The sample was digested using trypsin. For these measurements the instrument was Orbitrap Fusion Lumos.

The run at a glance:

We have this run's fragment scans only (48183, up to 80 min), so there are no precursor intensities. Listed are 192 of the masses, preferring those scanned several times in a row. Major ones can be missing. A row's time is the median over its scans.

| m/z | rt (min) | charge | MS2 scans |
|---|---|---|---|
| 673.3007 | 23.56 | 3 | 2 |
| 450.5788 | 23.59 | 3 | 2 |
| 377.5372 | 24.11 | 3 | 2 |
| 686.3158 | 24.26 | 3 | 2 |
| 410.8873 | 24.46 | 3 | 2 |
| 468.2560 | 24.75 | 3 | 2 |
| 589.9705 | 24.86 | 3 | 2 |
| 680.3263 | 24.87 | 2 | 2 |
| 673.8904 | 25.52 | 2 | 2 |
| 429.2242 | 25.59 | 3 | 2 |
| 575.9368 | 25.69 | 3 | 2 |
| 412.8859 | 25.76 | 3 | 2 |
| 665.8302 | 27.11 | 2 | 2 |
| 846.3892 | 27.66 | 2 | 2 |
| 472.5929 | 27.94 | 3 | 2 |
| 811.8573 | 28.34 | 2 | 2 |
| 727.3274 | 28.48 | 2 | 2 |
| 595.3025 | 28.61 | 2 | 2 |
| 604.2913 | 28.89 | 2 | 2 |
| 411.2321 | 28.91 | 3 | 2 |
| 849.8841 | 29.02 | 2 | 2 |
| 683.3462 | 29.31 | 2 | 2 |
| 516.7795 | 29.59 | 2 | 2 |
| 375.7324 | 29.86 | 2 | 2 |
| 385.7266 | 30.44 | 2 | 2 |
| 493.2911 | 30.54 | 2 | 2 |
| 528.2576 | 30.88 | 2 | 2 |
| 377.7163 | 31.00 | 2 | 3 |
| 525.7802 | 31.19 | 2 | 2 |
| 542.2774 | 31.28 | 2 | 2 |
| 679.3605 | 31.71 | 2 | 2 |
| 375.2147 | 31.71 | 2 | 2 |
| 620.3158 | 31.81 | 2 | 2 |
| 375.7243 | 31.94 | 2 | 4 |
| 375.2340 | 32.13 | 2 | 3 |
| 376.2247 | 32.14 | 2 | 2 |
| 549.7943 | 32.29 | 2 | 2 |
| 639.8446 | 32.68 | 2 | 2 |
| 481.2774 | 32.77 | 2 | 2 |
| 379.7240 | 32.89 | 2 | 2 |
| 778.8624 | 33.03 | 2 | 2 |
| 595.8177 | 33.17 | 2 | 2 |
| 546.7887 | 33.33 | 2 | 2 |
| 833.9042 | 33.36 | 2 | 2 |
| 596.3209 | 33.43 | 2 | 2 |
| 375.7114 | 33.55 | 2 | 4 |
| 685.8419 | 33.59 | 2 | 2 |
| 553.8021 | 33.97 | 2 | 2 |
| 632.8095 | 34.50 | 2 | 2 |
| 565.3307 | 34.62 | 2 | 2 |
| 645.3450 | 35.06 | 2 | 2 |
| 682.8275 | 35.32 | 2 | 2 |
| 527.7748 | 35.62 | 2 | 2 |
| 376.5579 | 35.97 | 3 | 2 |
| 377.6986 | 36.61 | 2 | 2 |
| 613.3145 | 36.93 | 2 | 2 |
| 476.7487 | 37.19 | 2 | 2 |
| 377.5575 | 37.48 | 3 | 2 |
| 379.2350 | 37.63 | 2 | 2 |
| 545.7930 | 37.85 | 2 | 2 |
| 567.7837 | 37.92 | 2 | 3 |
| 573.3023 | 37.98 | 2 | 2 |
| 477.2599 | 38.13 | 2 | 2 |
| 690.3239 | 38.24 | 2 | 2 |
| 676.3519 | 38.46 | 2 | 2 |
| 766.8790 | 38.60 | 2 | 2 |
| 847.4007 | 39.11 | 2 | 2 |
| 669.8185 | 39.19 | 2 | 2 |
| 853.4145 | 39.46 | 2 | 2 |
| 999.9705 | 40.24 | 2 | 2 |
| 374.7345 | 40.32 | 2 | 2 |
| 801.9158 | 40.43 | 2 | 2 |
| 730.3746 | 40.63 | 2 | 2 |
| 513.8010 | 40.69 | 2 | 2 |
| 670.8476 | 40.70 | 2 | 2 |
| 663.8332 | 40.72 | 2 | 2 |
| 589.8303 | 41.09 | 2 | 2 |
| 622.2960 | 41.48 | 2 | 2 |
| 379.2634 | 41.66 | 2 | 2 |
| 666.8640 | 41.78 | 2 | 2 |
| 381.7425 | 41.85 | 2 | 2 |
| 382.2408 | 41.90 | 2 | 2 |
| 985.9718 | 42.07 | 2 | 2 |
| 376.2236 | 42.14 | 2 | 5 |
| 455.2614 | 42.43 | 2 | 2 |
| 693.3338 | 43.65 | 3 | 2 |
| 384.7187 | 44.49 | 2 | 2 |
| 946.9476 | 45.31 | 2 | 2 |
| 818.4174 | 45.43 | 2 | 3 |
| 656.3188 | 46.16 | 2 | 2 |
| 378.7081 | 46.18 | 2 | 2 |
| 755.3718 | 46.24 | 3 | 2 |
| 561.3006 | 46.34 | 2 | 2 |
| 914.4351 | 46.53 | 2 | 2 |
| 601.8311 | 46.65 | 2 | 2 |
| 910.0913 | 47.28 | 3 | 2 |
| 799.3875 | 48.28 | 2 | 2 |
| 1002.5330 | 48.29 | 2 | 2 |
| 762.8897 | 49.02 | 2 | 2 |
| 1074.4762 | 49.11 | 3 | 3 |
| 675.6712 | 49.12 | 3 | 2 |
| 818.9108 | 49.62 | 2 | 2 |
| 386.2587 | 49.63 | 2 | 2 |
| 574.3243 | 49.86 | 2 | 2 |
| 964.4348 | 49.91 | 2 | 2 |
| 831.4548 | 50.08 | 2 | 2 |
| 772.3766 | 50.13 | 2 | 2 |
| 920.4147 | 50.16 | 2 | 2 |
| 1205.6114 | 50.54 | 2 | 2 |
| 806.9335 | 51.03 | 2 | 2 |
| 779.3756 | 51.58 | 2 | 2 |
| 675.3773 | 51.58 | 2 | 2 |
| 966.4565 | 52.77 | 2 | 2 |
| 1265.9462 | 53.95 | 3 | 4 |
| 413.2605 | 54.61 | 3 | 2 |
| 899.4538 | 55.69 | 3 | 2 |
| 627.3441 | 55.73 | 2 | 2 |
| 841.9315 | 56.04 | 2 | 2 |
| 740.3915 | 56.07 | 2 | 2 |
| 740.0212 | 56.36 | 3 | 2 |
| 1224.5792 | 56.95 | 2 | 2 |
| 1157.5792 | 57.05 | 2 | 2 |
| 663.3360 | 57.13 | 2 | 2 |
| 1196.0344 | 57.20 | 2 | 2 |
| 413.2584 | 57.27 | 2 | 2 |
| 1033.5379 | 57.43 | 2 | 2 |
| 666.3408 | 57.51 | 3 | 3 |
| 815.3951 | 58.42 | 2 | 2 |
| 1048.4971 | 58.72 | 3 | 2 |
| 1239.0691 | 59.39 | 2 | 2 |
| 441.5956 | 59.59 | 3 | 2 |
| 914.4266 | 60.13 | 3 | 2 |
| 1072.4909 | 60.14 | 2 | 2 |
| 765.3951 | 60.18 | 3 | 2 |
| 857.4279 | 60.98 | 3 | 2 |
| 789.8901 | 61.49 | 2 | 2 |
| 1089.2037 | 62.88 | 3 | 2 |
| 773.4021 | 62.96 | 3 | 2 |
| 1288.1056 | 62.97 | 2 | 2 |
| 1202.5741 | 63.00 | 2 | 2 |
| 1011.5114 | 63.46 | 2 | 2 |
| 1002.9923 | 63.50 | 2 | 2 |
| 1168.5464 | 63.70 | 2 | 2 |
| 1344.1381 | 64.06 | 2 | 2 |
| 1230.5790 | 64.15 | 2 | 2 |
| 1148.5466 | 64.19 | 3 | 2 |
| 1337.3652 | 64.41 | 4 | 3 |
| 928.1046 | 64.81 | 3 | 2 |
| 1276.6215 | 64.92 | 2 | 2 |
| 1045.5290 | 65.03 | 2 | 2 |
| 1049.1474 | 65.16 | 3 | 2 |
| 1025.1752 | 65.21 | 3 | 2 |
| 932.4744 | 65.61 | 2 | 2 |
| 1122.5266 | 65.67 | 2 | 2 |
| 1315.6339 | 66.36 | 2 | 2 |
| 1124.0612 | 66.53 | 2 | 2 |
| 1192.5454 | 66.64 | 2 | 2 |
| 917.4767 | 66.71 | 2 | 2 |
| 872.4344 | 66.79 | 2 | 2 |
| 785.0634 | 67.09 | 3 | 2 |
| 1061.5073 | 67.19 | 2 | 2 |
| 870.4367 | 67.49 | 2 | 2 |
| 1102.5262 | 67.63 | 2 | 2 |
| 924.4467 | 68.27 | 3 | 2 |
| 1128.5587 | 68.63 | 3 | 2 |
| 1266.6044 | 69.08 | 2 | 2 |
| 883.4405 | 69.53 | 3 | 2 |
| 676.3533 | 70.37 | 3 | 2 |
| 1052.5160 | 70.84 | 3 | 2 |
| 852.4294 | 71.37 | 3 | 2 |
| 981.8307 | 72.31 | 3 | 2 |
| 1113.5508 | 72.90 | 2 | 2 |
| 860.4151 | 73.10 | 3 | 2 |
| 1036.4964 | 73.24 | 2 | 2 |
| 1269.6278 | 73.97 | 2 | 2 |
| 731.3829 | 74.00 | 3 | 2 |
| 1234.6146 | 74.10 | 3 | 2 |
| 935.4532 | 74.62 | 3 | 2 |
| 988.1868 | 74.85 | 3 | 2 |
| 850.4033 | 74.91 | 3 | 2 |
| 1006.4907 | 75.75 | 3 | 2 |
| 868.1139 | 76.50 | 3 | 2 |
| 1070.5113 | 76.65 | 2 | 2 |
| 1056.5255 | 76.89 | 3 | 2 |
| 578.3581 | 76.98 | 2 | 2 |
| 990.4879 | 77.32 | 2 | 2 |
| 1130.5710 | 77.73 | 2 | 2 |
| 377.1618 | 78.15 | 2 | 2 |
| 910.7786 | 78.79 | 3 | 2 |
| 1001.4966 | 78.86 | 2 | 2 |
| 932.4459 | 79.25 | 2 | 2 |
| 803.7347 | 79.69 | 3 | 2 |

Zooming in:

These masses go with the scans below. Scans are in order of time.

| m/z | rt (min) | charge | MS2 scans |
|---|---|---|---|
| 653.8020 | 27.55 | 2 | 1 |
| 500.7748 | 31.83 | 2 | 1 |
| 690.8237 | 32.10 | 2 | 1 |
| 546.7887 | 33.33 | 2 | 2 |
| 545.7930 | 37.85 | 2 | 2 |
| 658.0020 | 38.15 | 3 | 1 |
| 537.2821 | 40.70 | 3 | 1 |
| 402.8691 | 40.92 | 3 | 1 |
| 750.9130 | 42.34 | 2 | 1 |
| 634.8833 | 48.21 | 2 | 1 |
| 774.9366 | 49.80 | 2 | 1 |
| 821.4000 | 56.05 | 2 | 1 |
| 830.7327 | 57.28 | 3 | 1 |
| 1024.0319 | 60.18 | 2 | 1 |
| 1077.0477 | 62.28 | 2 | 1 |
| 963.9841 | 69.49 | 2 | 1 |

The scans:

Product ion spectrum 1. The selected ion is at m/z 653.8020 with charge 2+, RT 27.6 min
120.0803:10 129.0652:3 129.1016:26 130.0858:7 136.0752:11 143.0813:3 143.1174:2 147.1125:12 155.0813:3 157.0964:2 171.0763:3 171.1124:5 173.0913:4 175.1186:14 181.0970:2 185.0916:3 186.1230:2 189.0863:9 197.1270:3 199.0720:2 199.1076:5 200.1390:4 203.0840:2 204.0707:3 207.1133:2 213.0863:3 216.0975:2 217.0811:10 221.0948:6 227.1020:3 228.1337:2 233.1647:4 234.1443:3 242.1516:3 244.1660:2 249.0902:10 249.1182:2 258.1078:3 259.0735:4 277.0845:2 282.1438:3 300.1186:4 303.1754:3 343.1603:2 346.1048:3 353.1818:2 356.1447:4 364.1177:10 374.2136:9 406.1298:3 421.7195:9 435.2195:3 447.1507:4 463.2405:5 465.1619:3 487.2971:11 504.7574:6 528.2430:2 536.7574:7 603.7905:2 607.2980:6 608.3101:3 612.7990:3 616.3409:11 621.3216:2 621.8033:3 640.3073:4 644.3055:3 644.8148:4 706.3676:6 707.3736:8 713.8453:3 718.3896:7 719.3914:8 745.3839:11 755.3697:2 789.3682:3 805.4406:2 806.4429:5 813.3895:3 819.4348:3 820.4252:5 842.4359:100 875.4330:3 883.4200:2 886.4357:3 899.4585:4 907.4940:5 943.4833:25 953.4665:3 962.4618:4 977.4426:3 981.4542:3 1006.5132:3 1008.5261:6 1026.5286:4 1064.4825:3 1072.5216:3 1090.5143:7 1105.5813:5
Ranked matches:
#1 SEM[+15.9949]TPEELAQR (prob. 0.99)
Marked peaks:
ion	m/z
int. TP-CO	171.1124
y1	175.1186
int. TP-H2O	181.0970
a2	189.0863
b2-H2O	199.0720
int. TP	199.1076
b2	217.0811
int. M[+15.9949]T-CO	221.0948
int. PE	227.1020
int. M[+15.9949]T	249.0902
int. EM[+15.9949]-H2O	259.0735
int. EM[+15.9949]	277.0845
b3-CH4SO	300.1186
y2	303.1754
b3-H2O	346.1048
int. PEE	356.1447
b3	364.1177
y3	374.2136
y7++	421.7195
b4-H2O	447.1507
y8-H2O++	463.2405
b4	465.1619
y4	487.2971
y9-H2O++	536.7574
y5	616.3409
p-CH4SO++	621.8033
y6	745.3839
y7	842.4359
y8	943.4833
y9	1090.5143

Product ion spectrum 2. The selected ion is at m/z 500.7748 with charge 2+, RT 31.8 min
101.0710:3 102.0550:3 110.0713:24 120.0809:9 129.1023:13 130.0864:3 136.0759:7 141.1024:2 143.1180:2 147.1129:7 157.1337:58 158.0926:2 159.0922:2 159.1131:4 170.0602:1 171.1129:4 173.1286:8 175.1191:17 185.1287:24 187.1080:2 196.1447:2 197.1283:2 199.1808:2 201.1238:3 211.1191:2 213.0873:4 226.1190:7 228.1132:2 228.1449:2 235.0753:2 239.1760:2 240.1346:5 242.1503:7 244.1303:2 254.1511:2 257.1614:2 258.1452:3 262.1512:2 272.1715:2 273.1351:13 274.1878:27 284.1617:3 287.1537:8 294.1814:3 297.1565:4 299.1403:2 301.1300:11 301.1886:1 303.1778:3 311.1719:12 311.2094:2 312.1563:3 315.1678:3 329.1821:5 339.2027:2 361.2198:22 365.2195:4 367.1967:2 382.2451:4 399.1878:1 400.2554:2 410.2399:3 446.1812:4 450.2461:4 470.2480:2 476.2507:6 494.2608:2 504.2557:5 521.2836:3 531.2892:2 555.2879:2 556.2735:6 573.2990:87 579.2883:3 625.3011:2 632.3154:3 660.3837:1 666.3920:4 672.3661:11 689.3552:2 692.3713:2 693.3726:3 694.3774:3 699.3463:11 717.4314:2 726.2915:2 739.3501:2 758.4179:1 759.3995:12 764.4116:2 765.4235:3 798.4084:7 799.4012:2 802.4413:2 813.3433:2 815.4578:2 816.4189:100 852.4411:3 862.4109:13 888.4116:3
Ranked matches: unidentified

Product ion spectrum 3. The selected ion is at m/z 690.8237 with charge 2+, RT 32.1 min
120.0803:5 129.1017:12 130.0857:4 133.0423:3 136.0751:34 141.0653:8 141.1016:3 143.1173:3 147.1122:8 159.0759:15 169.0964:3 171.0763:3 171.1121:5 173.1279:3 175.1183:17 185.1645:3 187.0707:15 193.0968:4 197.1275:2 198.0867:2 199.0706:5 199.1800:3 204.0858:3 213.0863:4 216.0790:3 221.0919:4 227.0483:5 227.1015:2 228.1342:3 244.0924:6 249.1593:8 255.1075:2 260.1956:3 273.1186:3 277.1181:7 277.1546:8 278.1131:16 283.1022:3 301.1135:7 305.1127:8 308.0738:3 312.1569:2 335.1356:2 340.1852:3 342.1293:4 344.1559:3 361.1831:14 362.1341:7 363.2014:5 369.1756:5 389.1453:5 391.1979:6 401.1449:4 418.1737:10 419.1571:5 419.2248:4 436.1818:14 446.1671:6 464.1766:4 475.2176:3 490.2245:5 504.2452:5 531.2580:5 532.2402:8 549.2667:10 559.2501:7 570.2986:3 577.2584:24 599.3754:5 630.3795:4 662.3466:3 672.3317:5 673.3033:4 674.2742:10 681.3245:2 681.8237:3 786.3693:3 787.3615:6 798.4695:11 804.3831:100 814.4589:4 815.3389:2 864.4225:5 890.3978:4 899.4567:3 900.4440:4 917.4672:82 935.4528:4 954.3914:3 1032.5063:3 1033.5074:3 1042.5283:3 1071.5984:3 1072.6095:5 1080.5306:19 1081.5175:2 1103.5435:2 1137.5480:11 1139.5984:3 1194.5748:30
Ranked matches:
#1 GEGGYLINSEGER (prob. 0.99)
Marked peaks:
ion	m/z
immonium Y	136.0751
a2	159.0759
y1	175.1183
b2	187.0707
int. GY-CO	193.0968
int. GY	221.0919
int. IN	228.1342
b3	244.0924
int. YL-CO	249.1593
a4	273.1186
int. YL	277.1546
int. GGY	278.1131
b4-H2O	283.1022
b4	301.1135
y3-NH3	344.1559
y3	361.1831
int. GGYL	391.1979
a5	436.1818
b5-H2O	446.1671
b5	464.1766
y4	490.2245
a6	549.2667
b6-H2O	559.2501
b6	577.2584
b7-H2O	672.3317
y6-NH3	674.2742
b8-H2O	786.3693
b8-NH3	787.3615
b8	804.3831
y8-H2O	899.4567
y8-NH3	900.4440
y8	917.4672
y9	1080.5306
y10	1137.5480
y11	1194.5748

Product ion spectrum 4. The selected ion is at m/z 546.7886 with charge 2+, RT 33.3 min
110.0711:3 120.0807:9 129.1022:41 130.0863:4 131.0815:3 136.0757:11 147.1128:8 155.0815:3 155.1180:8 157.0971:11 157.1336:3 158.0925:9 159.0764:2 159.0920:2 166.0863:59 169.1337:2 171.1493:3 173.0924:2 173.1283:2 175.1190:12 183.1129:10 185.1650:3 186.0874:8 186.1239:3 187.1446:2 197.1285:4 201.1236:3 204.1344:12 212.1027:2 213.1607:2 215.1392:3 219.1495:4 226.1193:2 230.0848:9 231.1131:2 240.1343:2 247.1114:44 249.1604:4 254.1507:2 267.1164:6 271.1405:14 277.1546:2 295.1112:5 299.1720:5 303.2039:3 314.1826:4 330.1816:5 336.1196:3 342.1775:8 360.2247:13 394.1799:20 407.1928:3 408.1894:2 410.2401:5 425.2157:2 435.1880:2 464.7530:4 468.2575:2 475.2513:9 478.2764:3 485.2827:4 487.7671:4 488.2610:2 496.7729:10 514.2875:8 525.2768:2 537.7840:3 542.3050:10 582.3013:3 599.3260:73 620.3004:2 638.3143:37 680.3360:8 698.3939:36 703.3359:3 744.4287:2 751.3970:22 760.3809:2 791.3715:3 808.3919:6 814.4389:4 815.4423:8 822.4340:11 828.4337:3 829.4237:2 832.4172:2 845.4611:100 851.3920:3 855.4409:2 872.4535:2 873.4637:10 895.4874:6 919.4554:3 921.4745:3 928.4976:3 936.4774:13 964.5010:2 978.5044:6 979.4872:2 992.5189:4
Ranked matches:
#1 VM[+15.9949]LLGDSGVGK at M+1 (prob. 0.60)
#2 something else (prob. 0.40)
Marked peaks:
ion	m/z
y1-H2O	129.1022
y1-NH3	130.0863
y1	147.1128
b2-CH4SO	183.1129
y2-H2O	186.1239
y2	204.1344
b2	247.1114
y3	303.2039
y4	360.2247
p-NH3++	537.7840
y10	992.5189

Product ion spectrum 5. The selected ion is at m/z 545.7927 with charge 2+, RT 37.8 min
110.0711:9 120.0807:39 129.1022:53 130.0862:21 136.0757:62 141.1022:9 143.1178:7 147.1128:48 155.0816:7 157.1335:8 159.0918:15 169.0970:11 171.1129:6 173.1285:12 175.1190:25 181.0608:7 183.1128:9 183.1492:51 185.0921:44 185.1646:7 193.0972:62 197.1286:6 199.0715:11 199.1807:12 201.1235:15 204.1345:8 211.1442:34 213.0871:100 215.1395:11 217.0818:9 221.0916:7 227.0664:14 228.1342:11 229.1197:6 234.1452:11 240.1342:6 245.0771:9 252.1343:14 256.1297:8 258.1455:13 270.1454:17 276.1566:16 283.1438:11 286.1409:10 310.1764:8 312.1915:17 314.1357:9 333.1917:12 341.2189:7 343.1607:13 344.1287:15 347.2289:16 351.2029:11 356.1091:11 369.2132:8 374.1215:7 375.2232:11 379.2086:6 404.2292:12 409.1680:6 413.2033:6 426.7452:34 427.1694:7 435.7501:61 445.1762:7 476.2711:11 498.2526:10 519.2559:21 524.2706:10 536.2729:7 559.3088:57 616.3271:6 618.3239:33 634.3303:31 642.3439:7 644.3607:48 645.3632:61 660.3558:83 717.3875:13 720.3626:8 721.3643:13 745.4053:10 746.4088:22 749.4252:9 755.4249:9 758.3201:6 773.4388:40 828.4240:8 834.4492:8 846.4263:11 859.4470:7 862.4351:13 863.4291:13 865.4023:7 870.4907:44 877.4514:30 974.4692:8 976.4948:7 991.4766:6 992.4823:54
Ranked matches:
#1 GYPLTPN[+0.9840]LSK (prob. 0.98)
Marked peaks:
ion	m/z
y1-H2O	129.1022
y1-NH3	130.0862
immonium Y	136.0757
y1	147.1128
a2	193.0972
b2	221.0916
y2	234.1452
int. PLT	312.1915
int. TPN[+0.9840]	314.1357
y3	347.2289
int. PN[+0.9840]LS	413.2033
y8-H2O++	426.7452
y8++	435.7501
int. PLTPN[+0.9840]	524.2706
y5	559.3088
y6-H2O	642.3439
y6	660.3558
y7-H2O	755.4249
y7	773.4388
y8	870.4907

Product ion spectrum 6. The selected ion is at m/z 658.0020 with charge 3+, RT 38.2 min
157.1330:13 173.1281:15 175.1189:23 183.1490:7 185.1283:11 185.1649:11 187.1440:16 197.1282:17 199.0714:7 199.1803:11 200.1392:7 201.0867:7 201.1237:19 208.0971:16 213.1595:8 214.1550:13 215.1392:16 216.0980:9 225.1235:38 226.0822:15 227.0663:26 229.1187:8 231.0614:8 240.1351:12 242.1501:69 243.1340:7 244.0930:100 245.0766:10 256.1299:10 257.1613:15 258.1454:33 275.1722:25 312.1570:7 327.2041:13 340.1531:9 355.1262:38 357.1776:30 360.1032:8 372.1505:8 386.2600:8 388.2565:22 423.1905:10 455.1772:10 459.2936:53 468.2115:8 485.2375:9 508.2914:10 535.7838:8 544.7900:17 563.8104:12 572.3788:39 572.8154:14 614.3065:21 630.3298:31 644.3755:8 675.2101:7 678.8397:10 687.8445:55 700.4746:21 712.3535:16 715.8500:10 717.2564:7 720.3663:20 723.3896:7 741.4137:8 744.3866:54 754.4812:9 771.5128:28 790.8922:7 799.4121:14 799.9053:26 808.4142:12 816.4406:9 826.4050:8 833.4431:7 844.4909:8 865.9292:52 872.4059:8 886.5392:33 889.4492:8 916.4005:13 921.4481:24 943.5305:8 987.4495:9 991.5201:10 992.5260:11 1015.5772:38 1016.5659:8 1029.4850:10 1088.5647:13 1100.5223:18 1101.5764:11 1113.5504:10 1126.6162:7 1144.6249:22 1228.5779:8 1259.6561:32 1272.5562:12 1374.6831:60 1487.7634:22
Ranked matches:
#1 LQDQLDDEEDAK[+14.0157]VALQK (prob. 0.40)
#2 something else (prob. 0.60)
Marked peaks:
ion	m/z
int. AL-CO	157.1330
int. AL	185.1283
int. LD-CO	201.1237
a2	214.1550
int. QD-CO	216.0980
b2-NH3	225.1235
int. DE-H2O	227.0663
int. LD	229.1187
int. DD	231.0614
b2	242.1501
int. QD	244.0930
int. DE	245.0766
y2-H2O	257.1613
y2-NH3	258.1454
y2	275.1722
b3-NH3	340.1531
b3	357.1776
int. DDE	360.1032
int. QDQ	372.1505
y7++	386.2600
y3	388.2565
y4	459.2936
b4-NH3	468.2115
b4	485.2375
y9++	508.2914
y10-H2O++	563.8104
y10++	572.8154
y11++	630.3298
y12-H2O++	678.8397
y12++	687.8445
y6	700.4746
y13++	744.3866
y7-NH3	754.4812
y7	771.5128
y14-H2O++	799.4121
y14-NH3++	799.9053
y14++	808.4142
y15++	865.9292
y8	886.5392
y16-NH3++	921.4481
y9	1015.5772
y10-H2O	1126.6162
y10	1144.6249
y11	1259.6561
y12	1374.6831
y13	1487.7634

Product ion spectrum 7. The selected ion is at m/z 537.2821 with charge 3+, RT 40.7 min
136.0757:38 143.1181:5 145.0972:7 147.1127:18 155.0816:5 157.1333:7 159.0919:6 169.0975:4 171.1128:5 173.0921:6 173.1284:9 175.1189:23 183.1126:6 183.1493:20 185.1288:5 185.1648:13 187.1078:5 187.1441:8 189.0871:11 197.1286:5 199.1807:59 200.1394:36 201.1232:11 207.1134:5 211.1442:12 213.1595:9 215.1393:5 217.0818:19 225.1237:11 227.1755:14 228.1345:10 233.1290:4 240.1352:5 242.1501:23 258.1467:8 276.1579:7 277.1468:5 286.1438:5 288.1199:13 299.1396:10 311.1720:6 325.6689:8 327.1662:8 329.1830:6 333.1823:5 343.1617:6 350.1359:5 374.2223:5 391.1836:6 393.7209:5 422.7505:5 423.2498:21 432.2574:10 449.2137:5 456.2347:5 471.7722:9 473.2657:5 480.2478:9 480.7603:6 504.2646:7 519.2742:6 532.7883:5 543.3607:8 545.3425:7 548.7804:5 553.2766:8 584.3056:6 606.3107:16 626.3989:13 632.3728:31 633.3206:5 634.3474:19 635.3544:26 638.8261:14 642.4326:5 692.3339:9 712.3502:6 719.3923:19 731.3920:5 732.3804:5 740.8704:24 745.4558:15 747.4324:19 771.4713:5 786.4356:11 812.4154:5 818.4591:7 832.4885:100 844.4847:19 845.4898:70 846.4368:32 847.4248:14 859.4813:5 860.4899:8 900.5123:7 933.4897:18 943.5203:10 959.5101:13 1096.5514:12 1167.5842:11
Ranked matches:
#1 LISEAYDVLSDKEK (prob. 0.99)
Marked peaks:
ion	m/z
immonium Y	136.0757
y1	147.1127
a2	199.1807
b2	227.1755
y2-H2O	258.1467
y2	276.1579
int. SEA	288.1199
int. AYD	350.1359
y4	519.2742
y9++	548.7804
y10++	584.3056
y5	606.3107
y12++	692.3339
y6	719.3923
y7	818.4591
y8	933.4897
y9	1096.5514
y10	1167.5842

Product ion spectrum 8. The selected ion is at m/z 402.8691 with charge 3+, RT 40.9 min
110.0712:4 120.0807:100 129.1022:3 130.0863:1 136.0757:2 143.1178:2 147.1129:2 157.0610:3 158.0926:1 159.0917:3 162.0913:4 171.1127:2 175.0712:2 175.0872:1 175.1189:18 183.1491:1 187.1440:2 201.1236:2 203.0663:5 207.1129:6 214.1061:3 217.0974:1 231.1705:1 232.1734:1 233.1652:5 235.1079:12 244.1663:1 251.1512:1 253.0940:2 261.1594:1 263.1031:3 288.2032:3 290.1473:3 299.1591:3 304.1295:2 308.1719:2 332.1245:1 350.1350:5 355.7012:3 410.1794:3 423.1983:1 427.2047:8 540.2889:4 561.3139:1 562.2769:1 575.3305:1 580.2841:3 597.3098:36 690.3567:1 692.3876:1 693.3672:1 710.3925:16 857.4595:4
Ranked matches:
#1 FSDFLGLHDR (prob. 0.99)
Marked peaks:
ion	m/z
immonium H	110.0712
immonium F	120.0807
int. LG-CO	143.1178
y1-NH3	158.0926
int. LG	171.1127
int. SD-CO	175.0712
y1	175.1189
int. SD	203.0663
a2	207.1129
y3++	214.1061
b2-H2O	217.0974
int. FL-CO	233.1652
b2	235.1079
int. LH	251.1512
int. HD	253.0940
int. FL	261.1594
int. DF	263.1031
y2	290.1473
y5++	299.1591
int. GLH	308.1719
b3-H2O	332.1245
b3	350.1350
y6++	355.7012
y3-NH3	410.1794
int. GLHD	423.1983
y3	427.2047
y4	540.2889
y5-NH3	580.2841
y5	597.3098
y6-H2O	692.3876
y6-NH3	693.3672
y6	710.3925
y7	857.4595

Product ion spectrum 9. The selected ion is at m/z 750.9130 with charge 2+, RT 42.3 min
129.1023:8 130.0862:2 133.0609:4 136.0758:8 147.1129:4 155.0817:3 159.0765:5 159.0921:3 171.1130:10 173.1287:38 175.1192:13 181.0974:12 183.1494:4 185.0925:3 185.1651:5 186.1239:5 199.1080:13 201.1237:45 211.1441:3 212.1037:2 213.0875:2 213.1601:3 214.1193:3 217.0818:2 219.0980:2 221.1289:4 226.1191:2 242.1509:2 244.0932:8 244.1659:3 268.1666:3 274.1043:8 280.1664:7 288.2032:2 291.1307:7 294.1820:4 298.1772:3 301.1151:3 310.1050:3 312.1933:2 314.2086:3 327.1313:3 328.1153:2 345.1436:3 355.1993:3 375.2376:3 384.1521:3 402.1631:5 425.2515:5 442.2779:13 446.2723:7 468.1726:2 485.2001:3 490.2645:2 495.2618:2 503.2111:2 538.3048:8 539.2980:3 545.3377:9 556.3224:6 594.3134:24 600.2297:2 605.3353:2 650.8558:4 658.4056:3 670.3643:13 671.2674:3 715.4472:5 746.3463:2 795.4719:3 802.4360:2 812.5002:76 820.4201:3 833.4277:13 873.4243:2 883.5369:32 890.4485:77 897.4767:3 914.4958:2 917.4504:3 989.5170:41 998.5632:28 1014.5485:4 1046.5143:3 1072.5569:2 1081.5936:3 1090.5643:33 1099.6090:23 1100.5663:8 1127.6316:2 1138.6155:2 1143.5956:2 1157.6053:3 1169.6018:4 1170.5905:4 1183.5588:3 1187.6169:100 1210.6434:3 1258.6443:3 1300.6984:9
Ranked matches:
#1 TVLPTVGYNNPGIR (prob. 0.99)
Marked peaks:
ion	m/z
immonium Y	136.0758
int. PG	155.0817
int. GI	171.1130
a2	173.1287
y1	175.1192
int. PT-H2O	181.0974
int. LP-CO	183.1494
int. VL-CO	185.1651
int. PT	199.1080
b2	201.1237
int. LP	211.1441
int. NP	212.1037
int. VL	213.1601
int. PGI	268.1666
int. PTV-H2O	280.1664
y2	288.2032
int. LPT-H2O	294.1820
int. PTV	298.1772
int. LPT	312.1933
b3	314.2086
int. PTVG	355.1993
y4-NH3	425.2515
y4	442.2779
y9++	495.2618
y5-NH3	539.2980
y5	556.3224
y11++	594.3134
y12++	650.8558
y6	670.3643
y7	833.4277
y8-NH3	873.4243
y8	890.4485
y9	989.5170
y10-H2O	1072.5569
y10	1090.5643
y11-H2O	1169.6018
y11-NH3	1170.5905
y11	1187.6169
y12	1300.6984

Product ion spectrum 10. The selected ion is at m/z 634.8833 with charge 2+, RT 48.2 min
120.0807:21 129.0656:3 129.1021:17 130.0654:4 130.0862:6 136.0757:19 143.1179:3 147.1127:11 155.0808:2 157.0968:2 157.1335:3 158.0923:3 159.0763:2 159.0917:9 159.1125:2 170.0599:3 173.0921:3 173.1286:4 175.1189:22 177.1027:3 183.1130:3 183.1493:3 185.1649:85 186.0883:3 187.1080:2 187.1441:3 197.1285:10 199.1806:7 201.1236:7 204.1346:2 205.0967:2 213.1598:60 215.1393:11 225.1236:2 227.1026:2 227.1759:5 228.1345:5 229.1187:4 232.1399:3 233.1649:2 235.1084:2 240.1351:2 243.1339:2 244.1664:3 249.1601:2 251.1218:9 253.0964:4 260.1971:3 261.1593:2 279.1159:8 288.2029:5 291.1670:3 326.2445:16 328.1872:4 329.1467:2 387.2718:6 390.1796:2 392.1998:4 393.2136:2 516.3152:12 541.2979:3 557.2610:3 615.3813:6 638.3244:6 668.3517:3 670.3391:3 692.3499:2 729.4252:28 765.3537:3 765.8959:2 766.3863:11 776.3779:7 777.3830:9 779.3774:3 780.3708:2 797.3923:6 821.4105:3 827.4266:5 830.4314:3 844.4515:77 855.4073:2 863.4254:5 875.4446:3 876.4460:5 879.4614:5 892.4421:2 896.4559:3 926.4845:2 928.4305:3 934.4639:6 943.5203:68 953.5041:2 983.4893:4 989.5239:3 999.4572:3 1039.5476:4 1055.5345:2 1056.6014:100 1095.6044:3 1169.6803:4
Ranked matches:
#1 VILVDNVEVIR (prob. 0.99)
Marked peaks:
ion	m/z
y1-NH3	158.0923
y1	175.1189
a2	185.1649
int. IL-CO	199.1806
int. VE-CO	201.1236
b2	213.1598
int. IL	227.1759
int. VE	229.1187
y2	288.2029
b3	326.2445
int. LVD	328.1872
int. VDN	329.1467
y3	387.2718
y4	516.3152
y5	615.3813
y6	729.4252
y7-NH3	827.4266
y7	844.4515
y8	943.5203
y9	1056.6014
y10	1169.6803

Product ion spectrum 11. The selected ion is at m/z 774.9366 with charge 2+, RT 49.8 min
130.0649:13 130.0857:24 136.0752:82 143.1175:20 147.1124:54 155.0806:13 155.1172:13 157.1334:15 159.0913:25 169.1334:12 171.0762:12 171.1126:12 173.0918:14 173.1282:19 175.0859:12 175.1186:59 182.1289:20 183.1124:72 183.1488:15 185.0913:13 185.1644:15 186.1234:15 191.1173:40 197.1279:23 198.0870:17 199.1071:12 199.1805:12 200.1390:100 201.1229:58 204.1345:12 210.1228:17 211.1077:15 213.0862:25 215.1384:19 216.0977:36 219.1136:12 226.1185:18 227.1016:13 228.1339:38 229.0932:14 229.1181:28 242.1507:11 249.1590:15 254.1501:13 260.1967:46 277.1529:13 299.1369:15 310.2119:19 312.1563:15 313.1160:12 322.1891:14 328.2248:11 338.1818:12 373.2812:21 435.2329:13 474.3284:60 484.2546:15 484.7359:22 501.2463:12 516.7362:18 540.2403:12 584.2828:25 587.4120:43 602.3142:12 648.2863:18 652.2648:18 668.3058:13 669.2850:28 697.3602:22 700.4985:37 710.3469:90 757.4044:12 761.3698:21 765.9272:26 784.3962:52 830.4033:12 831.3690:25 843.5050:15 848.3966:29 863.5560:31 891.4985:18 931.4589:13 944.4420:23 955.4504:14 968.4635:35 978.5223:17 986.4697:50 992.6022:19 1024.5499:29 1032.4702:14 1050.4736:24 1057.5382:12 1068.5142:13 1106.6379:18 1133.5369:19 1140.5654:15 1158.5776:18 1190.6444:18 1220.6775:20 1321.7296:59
Ranked matches:
#1 QVTNNEYIITIIK (prob. 0.99)
Marked peaks:
ion	m/z
y1-NH3	130.0857
immonium Y	136.0752
y1	147.1124
a2	200.1390
b2-H2O	210.1228
b2-NH3	211.1077
b2	228.1339
y2	260.1967
int. IIT-H2O	310.2119
b3-NH3	312.1563
int. IIT	328.2248
y3	373.2812
y4	474.3284
b5-NH3	540.2403
y5	587.4120
b6-H2O	668.3058
b6-NH3	669.2850
y6	700.4985
p-H2O++	765.9272
b7-H2O	831.3690
y7	863.5560
b8-H2O	944.4420
y8	992.6022
b9-H2O	1057.5382
y9	1106.6379
b10-H2O	1158.5776
y10	1220.6775
y11	1321.7296

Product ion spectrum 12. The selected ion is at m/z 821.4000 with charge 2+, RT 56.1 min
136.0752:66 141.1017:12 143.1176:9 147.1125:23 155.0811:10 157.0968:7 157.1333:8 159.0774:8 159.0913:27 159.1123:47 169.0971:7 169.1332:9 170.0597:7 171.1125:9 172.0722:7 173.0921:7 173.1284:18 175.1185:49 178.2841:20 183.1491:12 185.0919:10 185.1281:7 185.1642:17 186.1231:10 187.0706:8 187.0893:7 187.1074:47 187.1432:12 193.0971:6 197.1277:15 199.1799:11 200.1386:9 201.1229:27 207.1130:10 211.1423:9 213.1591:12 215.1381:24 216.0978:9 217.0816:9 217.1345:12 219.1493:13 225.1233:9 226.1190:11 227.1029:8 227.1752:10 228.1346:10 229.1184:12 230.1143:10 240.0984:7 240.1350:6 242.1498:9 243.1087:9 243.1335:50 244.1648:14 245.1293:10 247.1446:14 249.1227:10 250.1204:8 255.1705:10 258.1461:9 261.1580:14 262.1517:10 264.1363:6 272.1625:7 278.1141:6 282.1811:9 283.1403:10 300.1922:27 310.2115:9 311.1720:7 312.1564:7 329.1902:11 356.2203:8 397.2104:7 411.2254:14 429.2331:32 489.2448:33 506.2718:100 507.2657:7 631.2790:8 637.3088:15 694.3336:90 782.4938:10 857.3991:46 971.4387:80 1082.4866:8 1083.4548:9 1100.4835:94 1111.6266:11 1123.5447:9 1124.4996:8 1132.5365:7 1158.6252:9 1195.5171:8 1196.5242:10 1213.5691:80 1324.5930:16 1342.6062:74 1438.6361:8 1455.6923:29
Ranked matches:
#1 SVIELENYGMPFSR (prob. 0.99)
Marked peaks:
ion	m/z
immonium Y	136.0752
a2	159.1123
b2-H2O	169.0971
y1	175.1185
int. VI-CO	185.1642
b2	187.1074
int. VI	213.1591
int. IE-CO	215.1381
int. PF-CO	217.1345
int. IE-H2O	225.1233
int. IE	243.1335
int. PF	245.1293
int. NY-CO	250.1204
y2	262.1517
int. NY	278.1141
b3-H2O	282.1811
b3	300.1922
int. IEL	356.2203
b4-H2O	411.2254
b4	429.2331
y4-NH3	489.2448
y4	506.2718
y5	637.3088
y6	694.3336
y7	857.3991
y8	971.4387
y9-NH3	1083.4548
y9	1100.4835
y10	1213.5691
y11-H2O	1324.5930
y11	1342.6062
y12	1455.6923

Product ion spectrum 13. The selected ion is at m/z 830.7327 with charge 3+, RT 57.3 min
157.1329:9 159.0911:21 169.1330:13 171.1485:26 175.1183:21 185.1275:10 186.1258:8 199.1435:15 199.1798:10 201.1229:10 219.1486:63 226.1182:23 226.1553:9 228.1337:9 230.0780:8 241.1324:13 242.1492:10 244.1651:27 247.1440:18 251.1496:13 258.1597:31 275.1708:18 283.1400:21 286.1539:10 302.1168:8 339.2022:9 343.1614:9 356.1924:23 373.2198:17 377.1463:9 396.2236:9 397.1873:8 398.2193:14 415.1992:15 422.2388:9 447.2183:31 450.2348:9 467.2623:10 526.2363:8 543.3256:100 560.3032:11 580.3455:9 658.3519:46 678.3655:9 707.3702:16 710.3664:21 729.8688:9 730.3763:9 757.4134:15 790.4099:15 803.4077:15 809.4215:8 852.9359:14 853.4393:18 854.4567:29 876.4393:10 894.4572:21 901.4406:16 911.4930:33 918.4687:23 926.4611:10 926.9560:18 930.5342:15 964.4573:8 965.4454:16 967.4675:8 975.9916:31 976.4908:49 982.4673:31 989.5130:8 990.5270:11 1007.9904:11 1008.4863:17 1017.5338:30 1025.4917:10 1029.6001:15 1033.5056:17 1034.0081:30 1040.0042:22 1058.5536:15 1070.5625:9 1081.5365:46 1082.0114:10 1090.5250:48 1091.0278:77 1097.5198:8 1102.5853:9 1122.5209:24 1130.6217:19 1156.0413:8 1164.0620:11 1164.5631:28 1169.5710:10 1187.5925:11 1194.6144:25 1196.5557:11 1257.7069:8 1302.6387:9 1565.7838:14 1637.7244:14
Ranked matches:
#1 VFN[+0.9840]DYMVFREEFGPVDGLPTR at M+1 (prob. 0.85)
#2 something else (prob. 0.15)
Marked peaks:
ion	m/z
y1	175.1183
a2	219.1486
b2	247.1440
y2-H2O	258.1597
y3-NH3	356.1924
y3	373.2198
y5	543.3256
y6	658.3519
y7	757.4134
y8	854.4567
y9-NH3	894.4572
y9	911.4930
y10	1058.5536
y11	1187.5925

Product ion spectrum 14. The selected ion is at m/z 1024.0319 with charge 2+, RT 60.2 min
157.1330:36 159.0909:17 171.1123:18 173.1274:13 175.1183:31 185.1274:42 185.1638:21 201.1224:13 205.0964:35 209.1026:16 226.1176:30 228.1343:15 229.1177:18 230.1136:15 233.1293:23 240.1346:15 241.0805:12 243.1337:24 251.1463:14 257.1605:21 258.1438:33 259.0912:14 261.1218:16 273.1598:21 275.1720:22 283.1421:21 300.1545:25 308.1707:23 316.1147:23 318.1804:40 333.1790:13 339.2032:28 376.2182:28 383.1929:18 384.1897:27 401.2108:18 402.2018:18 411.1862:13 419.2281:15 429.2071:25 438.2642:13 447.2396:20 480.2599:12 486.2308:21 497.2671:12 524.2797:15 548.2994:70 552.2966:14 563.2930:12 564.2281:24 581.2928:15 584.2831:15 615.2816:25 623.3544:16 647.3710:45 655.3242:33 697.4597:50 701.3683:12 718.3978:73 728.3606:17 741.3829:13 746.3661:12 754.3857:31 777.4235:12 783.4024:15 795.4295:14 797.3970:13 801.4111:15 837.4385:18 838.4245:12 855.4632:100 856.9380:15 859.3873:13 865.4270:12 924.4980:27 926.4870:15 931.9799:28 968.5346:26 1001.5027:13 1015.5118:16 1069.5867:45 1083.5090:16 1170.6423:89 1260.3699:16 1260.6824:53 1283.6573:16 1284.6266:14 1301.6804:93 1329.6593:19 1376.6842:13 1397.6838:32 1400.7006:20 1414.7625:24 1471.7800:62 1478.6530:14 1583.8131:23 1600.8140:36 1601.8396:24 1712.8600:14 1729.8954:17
Ranked matches:
#1 FGIEEGLMTTIHAVTATQK (prob. 0.99)
Marked peaks:
ion	m/z
int. GI	171.1123
int. VT-CO	173.1274
int. VT	201.1224
b2	205.0964
int. HA	209.1026
int. TQ	230.1136
int. EE-H2O	241.0805
int. IE	243.1337
y2-H2O	257.1605
y2-NH3	258.1438
int. EE	259.0912
y2	275.1720
int. GIE	300.1545
int. HAV	308.1707
int. EEG	316.1147
b3	318.1804
y3	376.2182
b4-H2O	429.2071
y5	548.2994
b6-H2O	615.2816
y6	647.3710
y7-NH3	701.3683
y7	718.3978
b7-H2O	728.3606
b14-H2O++	741.3829
b7	746.3661
y8-H2O	837.4385
y8-NH3	838.4245
y8	855.4632
y16-NH3++	856.9380
b8-H2O	859.3873
y16++	865.4270
y9	968.5346
p-NH3++	1015.5118
y10	1069.5867
y11	1170.6423
y12-H2O	1283.6573
y12	1301.6804
b12	1329.6593
b13	1400.7006
y13	1414.7625
y14	1471.7800
y15-NH3	1583.8131
b15	1600.8140
y16-NH3	1712.8600
y16	1729.8954

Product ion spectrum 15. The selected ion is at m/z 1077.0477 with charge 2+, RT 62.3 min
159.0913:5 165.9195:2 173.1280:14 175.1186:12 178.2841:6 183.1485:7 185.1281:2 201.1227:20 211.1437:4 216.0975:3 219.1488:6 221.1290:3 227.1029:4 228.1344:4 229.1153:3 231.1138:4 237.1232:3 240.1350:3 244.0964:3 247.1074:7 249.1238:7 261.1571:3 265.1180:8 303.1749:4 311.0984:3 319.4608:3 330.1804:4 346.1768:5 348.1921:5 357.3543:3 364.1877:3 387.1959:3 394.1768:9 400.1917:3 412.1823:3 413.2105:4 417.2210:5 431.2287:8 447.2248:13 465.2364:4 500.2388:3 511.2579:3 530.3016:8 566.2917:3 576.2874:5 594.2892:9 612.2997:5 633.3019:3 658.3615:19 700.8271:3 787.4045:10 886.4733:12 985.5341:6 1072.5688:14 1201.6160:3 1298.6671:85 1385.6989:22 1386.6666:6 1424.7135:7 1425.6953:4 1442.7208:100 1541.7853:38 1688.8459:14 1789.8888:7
Ranked matches:
#1 TVYTFVGSPESVVEGALNGAR (prob. 0.99)
Marked peaks:
ion	m/z
a2	173.1280
y1	175.1186
int. AL	185.1281
b2	201.1227
int. TF-CO	221.1290
int. PE	227.1029
int. LN	228.1344
int. TF-H2O	231.1138
int. YT-CO	237.1232
int. YT-H2O	247.1074
int. TF	249.1238
int. YT	265.1180
y3	303.1749
int. TFV-H2O	330.1804
b3-H2O	346.1768
int. TFV	348.1921
b3	364.1877
int. YTF-H2O	394.1768
y4-NH3	400.1917
int. YTF	412.1823
y4	417.2210
b4-H2O	447.2248
b4	465.2364
int. VYTF	511.2579
y5	530.3016
b5-H2O	594.2892
b5	612.2997
y7	658.3615
y8	787.4045
y9	886.4733
y10	985.5341
y11	1072.5688
y12	1201.6160
y13	1298.6671
y14	1385.6989
y15-H2O	1424.7135
y15-NH3	1425.6953
y15	1442.7208
y16	1541.7853
y17	1688.8459
y18	1789.8888

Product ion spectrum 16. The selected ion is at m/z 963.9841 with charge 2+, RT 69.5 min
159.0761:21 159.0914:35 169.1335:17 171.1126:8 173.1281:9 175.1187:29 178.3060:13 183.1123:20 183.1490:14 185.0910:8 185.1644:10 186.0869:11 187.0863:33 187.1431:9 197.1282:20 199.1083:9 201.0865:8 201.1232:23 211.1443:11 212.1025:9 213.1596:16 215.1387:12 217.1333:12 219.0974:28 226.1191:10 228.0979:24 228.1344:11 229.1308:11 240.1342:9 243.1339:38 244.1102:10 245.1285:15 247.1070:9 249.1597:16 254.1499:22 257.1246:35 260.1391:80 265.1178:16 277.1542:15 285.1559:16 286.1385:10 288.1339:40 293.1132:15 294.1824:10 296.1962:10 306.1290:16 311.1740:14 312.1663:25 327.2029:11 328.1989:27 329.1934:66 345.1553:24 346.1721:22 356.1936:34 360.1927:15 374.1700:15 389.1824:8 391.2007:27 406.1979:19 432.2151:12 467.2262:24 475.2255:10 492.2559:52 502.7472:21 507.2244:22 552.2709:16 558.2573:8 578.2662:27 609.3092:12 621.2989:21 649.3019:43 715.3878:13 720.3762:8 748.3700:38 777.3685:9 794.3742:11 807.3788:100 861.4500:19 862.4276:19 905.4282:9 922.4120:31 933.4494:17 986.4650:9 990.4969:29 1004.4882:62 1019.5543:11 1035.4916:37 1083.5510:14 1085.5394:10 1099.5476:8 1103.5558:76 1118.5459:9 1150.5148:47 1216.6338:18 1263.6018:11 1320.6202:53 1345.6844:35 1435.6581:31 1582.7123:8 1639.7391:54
Ranked matches:
#1 VGAGAPVYM[+15.9949]AAVLEYLSAE (prob. 0.99)
Marked peaks:
ion	m/z
y2-H2O	201.0865
y2	219.0974
b3	228.1344
b4	285.1559
y3	306.1290
a5	328.1989
b5	356.1936
b10	933.4494
b11	1004.4882
b12-H2O	1085.5394
b12	1103.5558
b13	1216.6338
b14	1345.6844

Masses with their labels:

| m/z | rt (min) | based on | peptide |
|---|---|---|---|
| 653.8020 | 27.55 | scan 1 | SEM[+15.9949]TPEELAQR |
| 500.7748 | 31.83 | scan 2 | not assigned |
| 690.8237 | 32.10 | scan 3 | GEGGYLINSEGER |
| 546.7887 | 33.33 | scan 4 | VM[+15.9949]LLGDSGVGK at M+1 (uncertain) |
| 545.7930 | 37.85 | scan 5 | GYPLTPN[+0.9840]LSK |
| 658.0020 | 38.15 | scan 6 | LQDQLDDEEDAK[+14.0157]VALQK (only a guess) |
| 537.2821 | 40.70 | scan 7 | LISEAYDVLSDKEK |
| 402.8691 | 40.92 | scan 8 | FSDFLGLHDR |
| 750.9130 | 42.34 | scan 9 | TVLPTVGYNNPGIR |
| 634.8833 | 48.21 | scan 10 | VILVDNVEVIR |
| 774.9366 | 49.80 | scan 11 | QVTNNEYIITIIK |
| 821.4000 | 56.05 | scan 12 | SVIELENYGMPFSR |
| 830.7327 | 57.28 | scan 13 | VFN[+0.9840]DYMVFREEFGPVDGLPTR at M+1 |
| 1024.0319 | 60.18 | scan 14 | FGIEEGLMTTIHAVTATQK |
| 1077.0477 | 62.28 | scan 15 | TVYTFVGSPESVVEGALNGAR |
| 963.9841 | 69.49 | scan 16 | VGAGAPVYM[+15.9949]AAVLEYLSAE |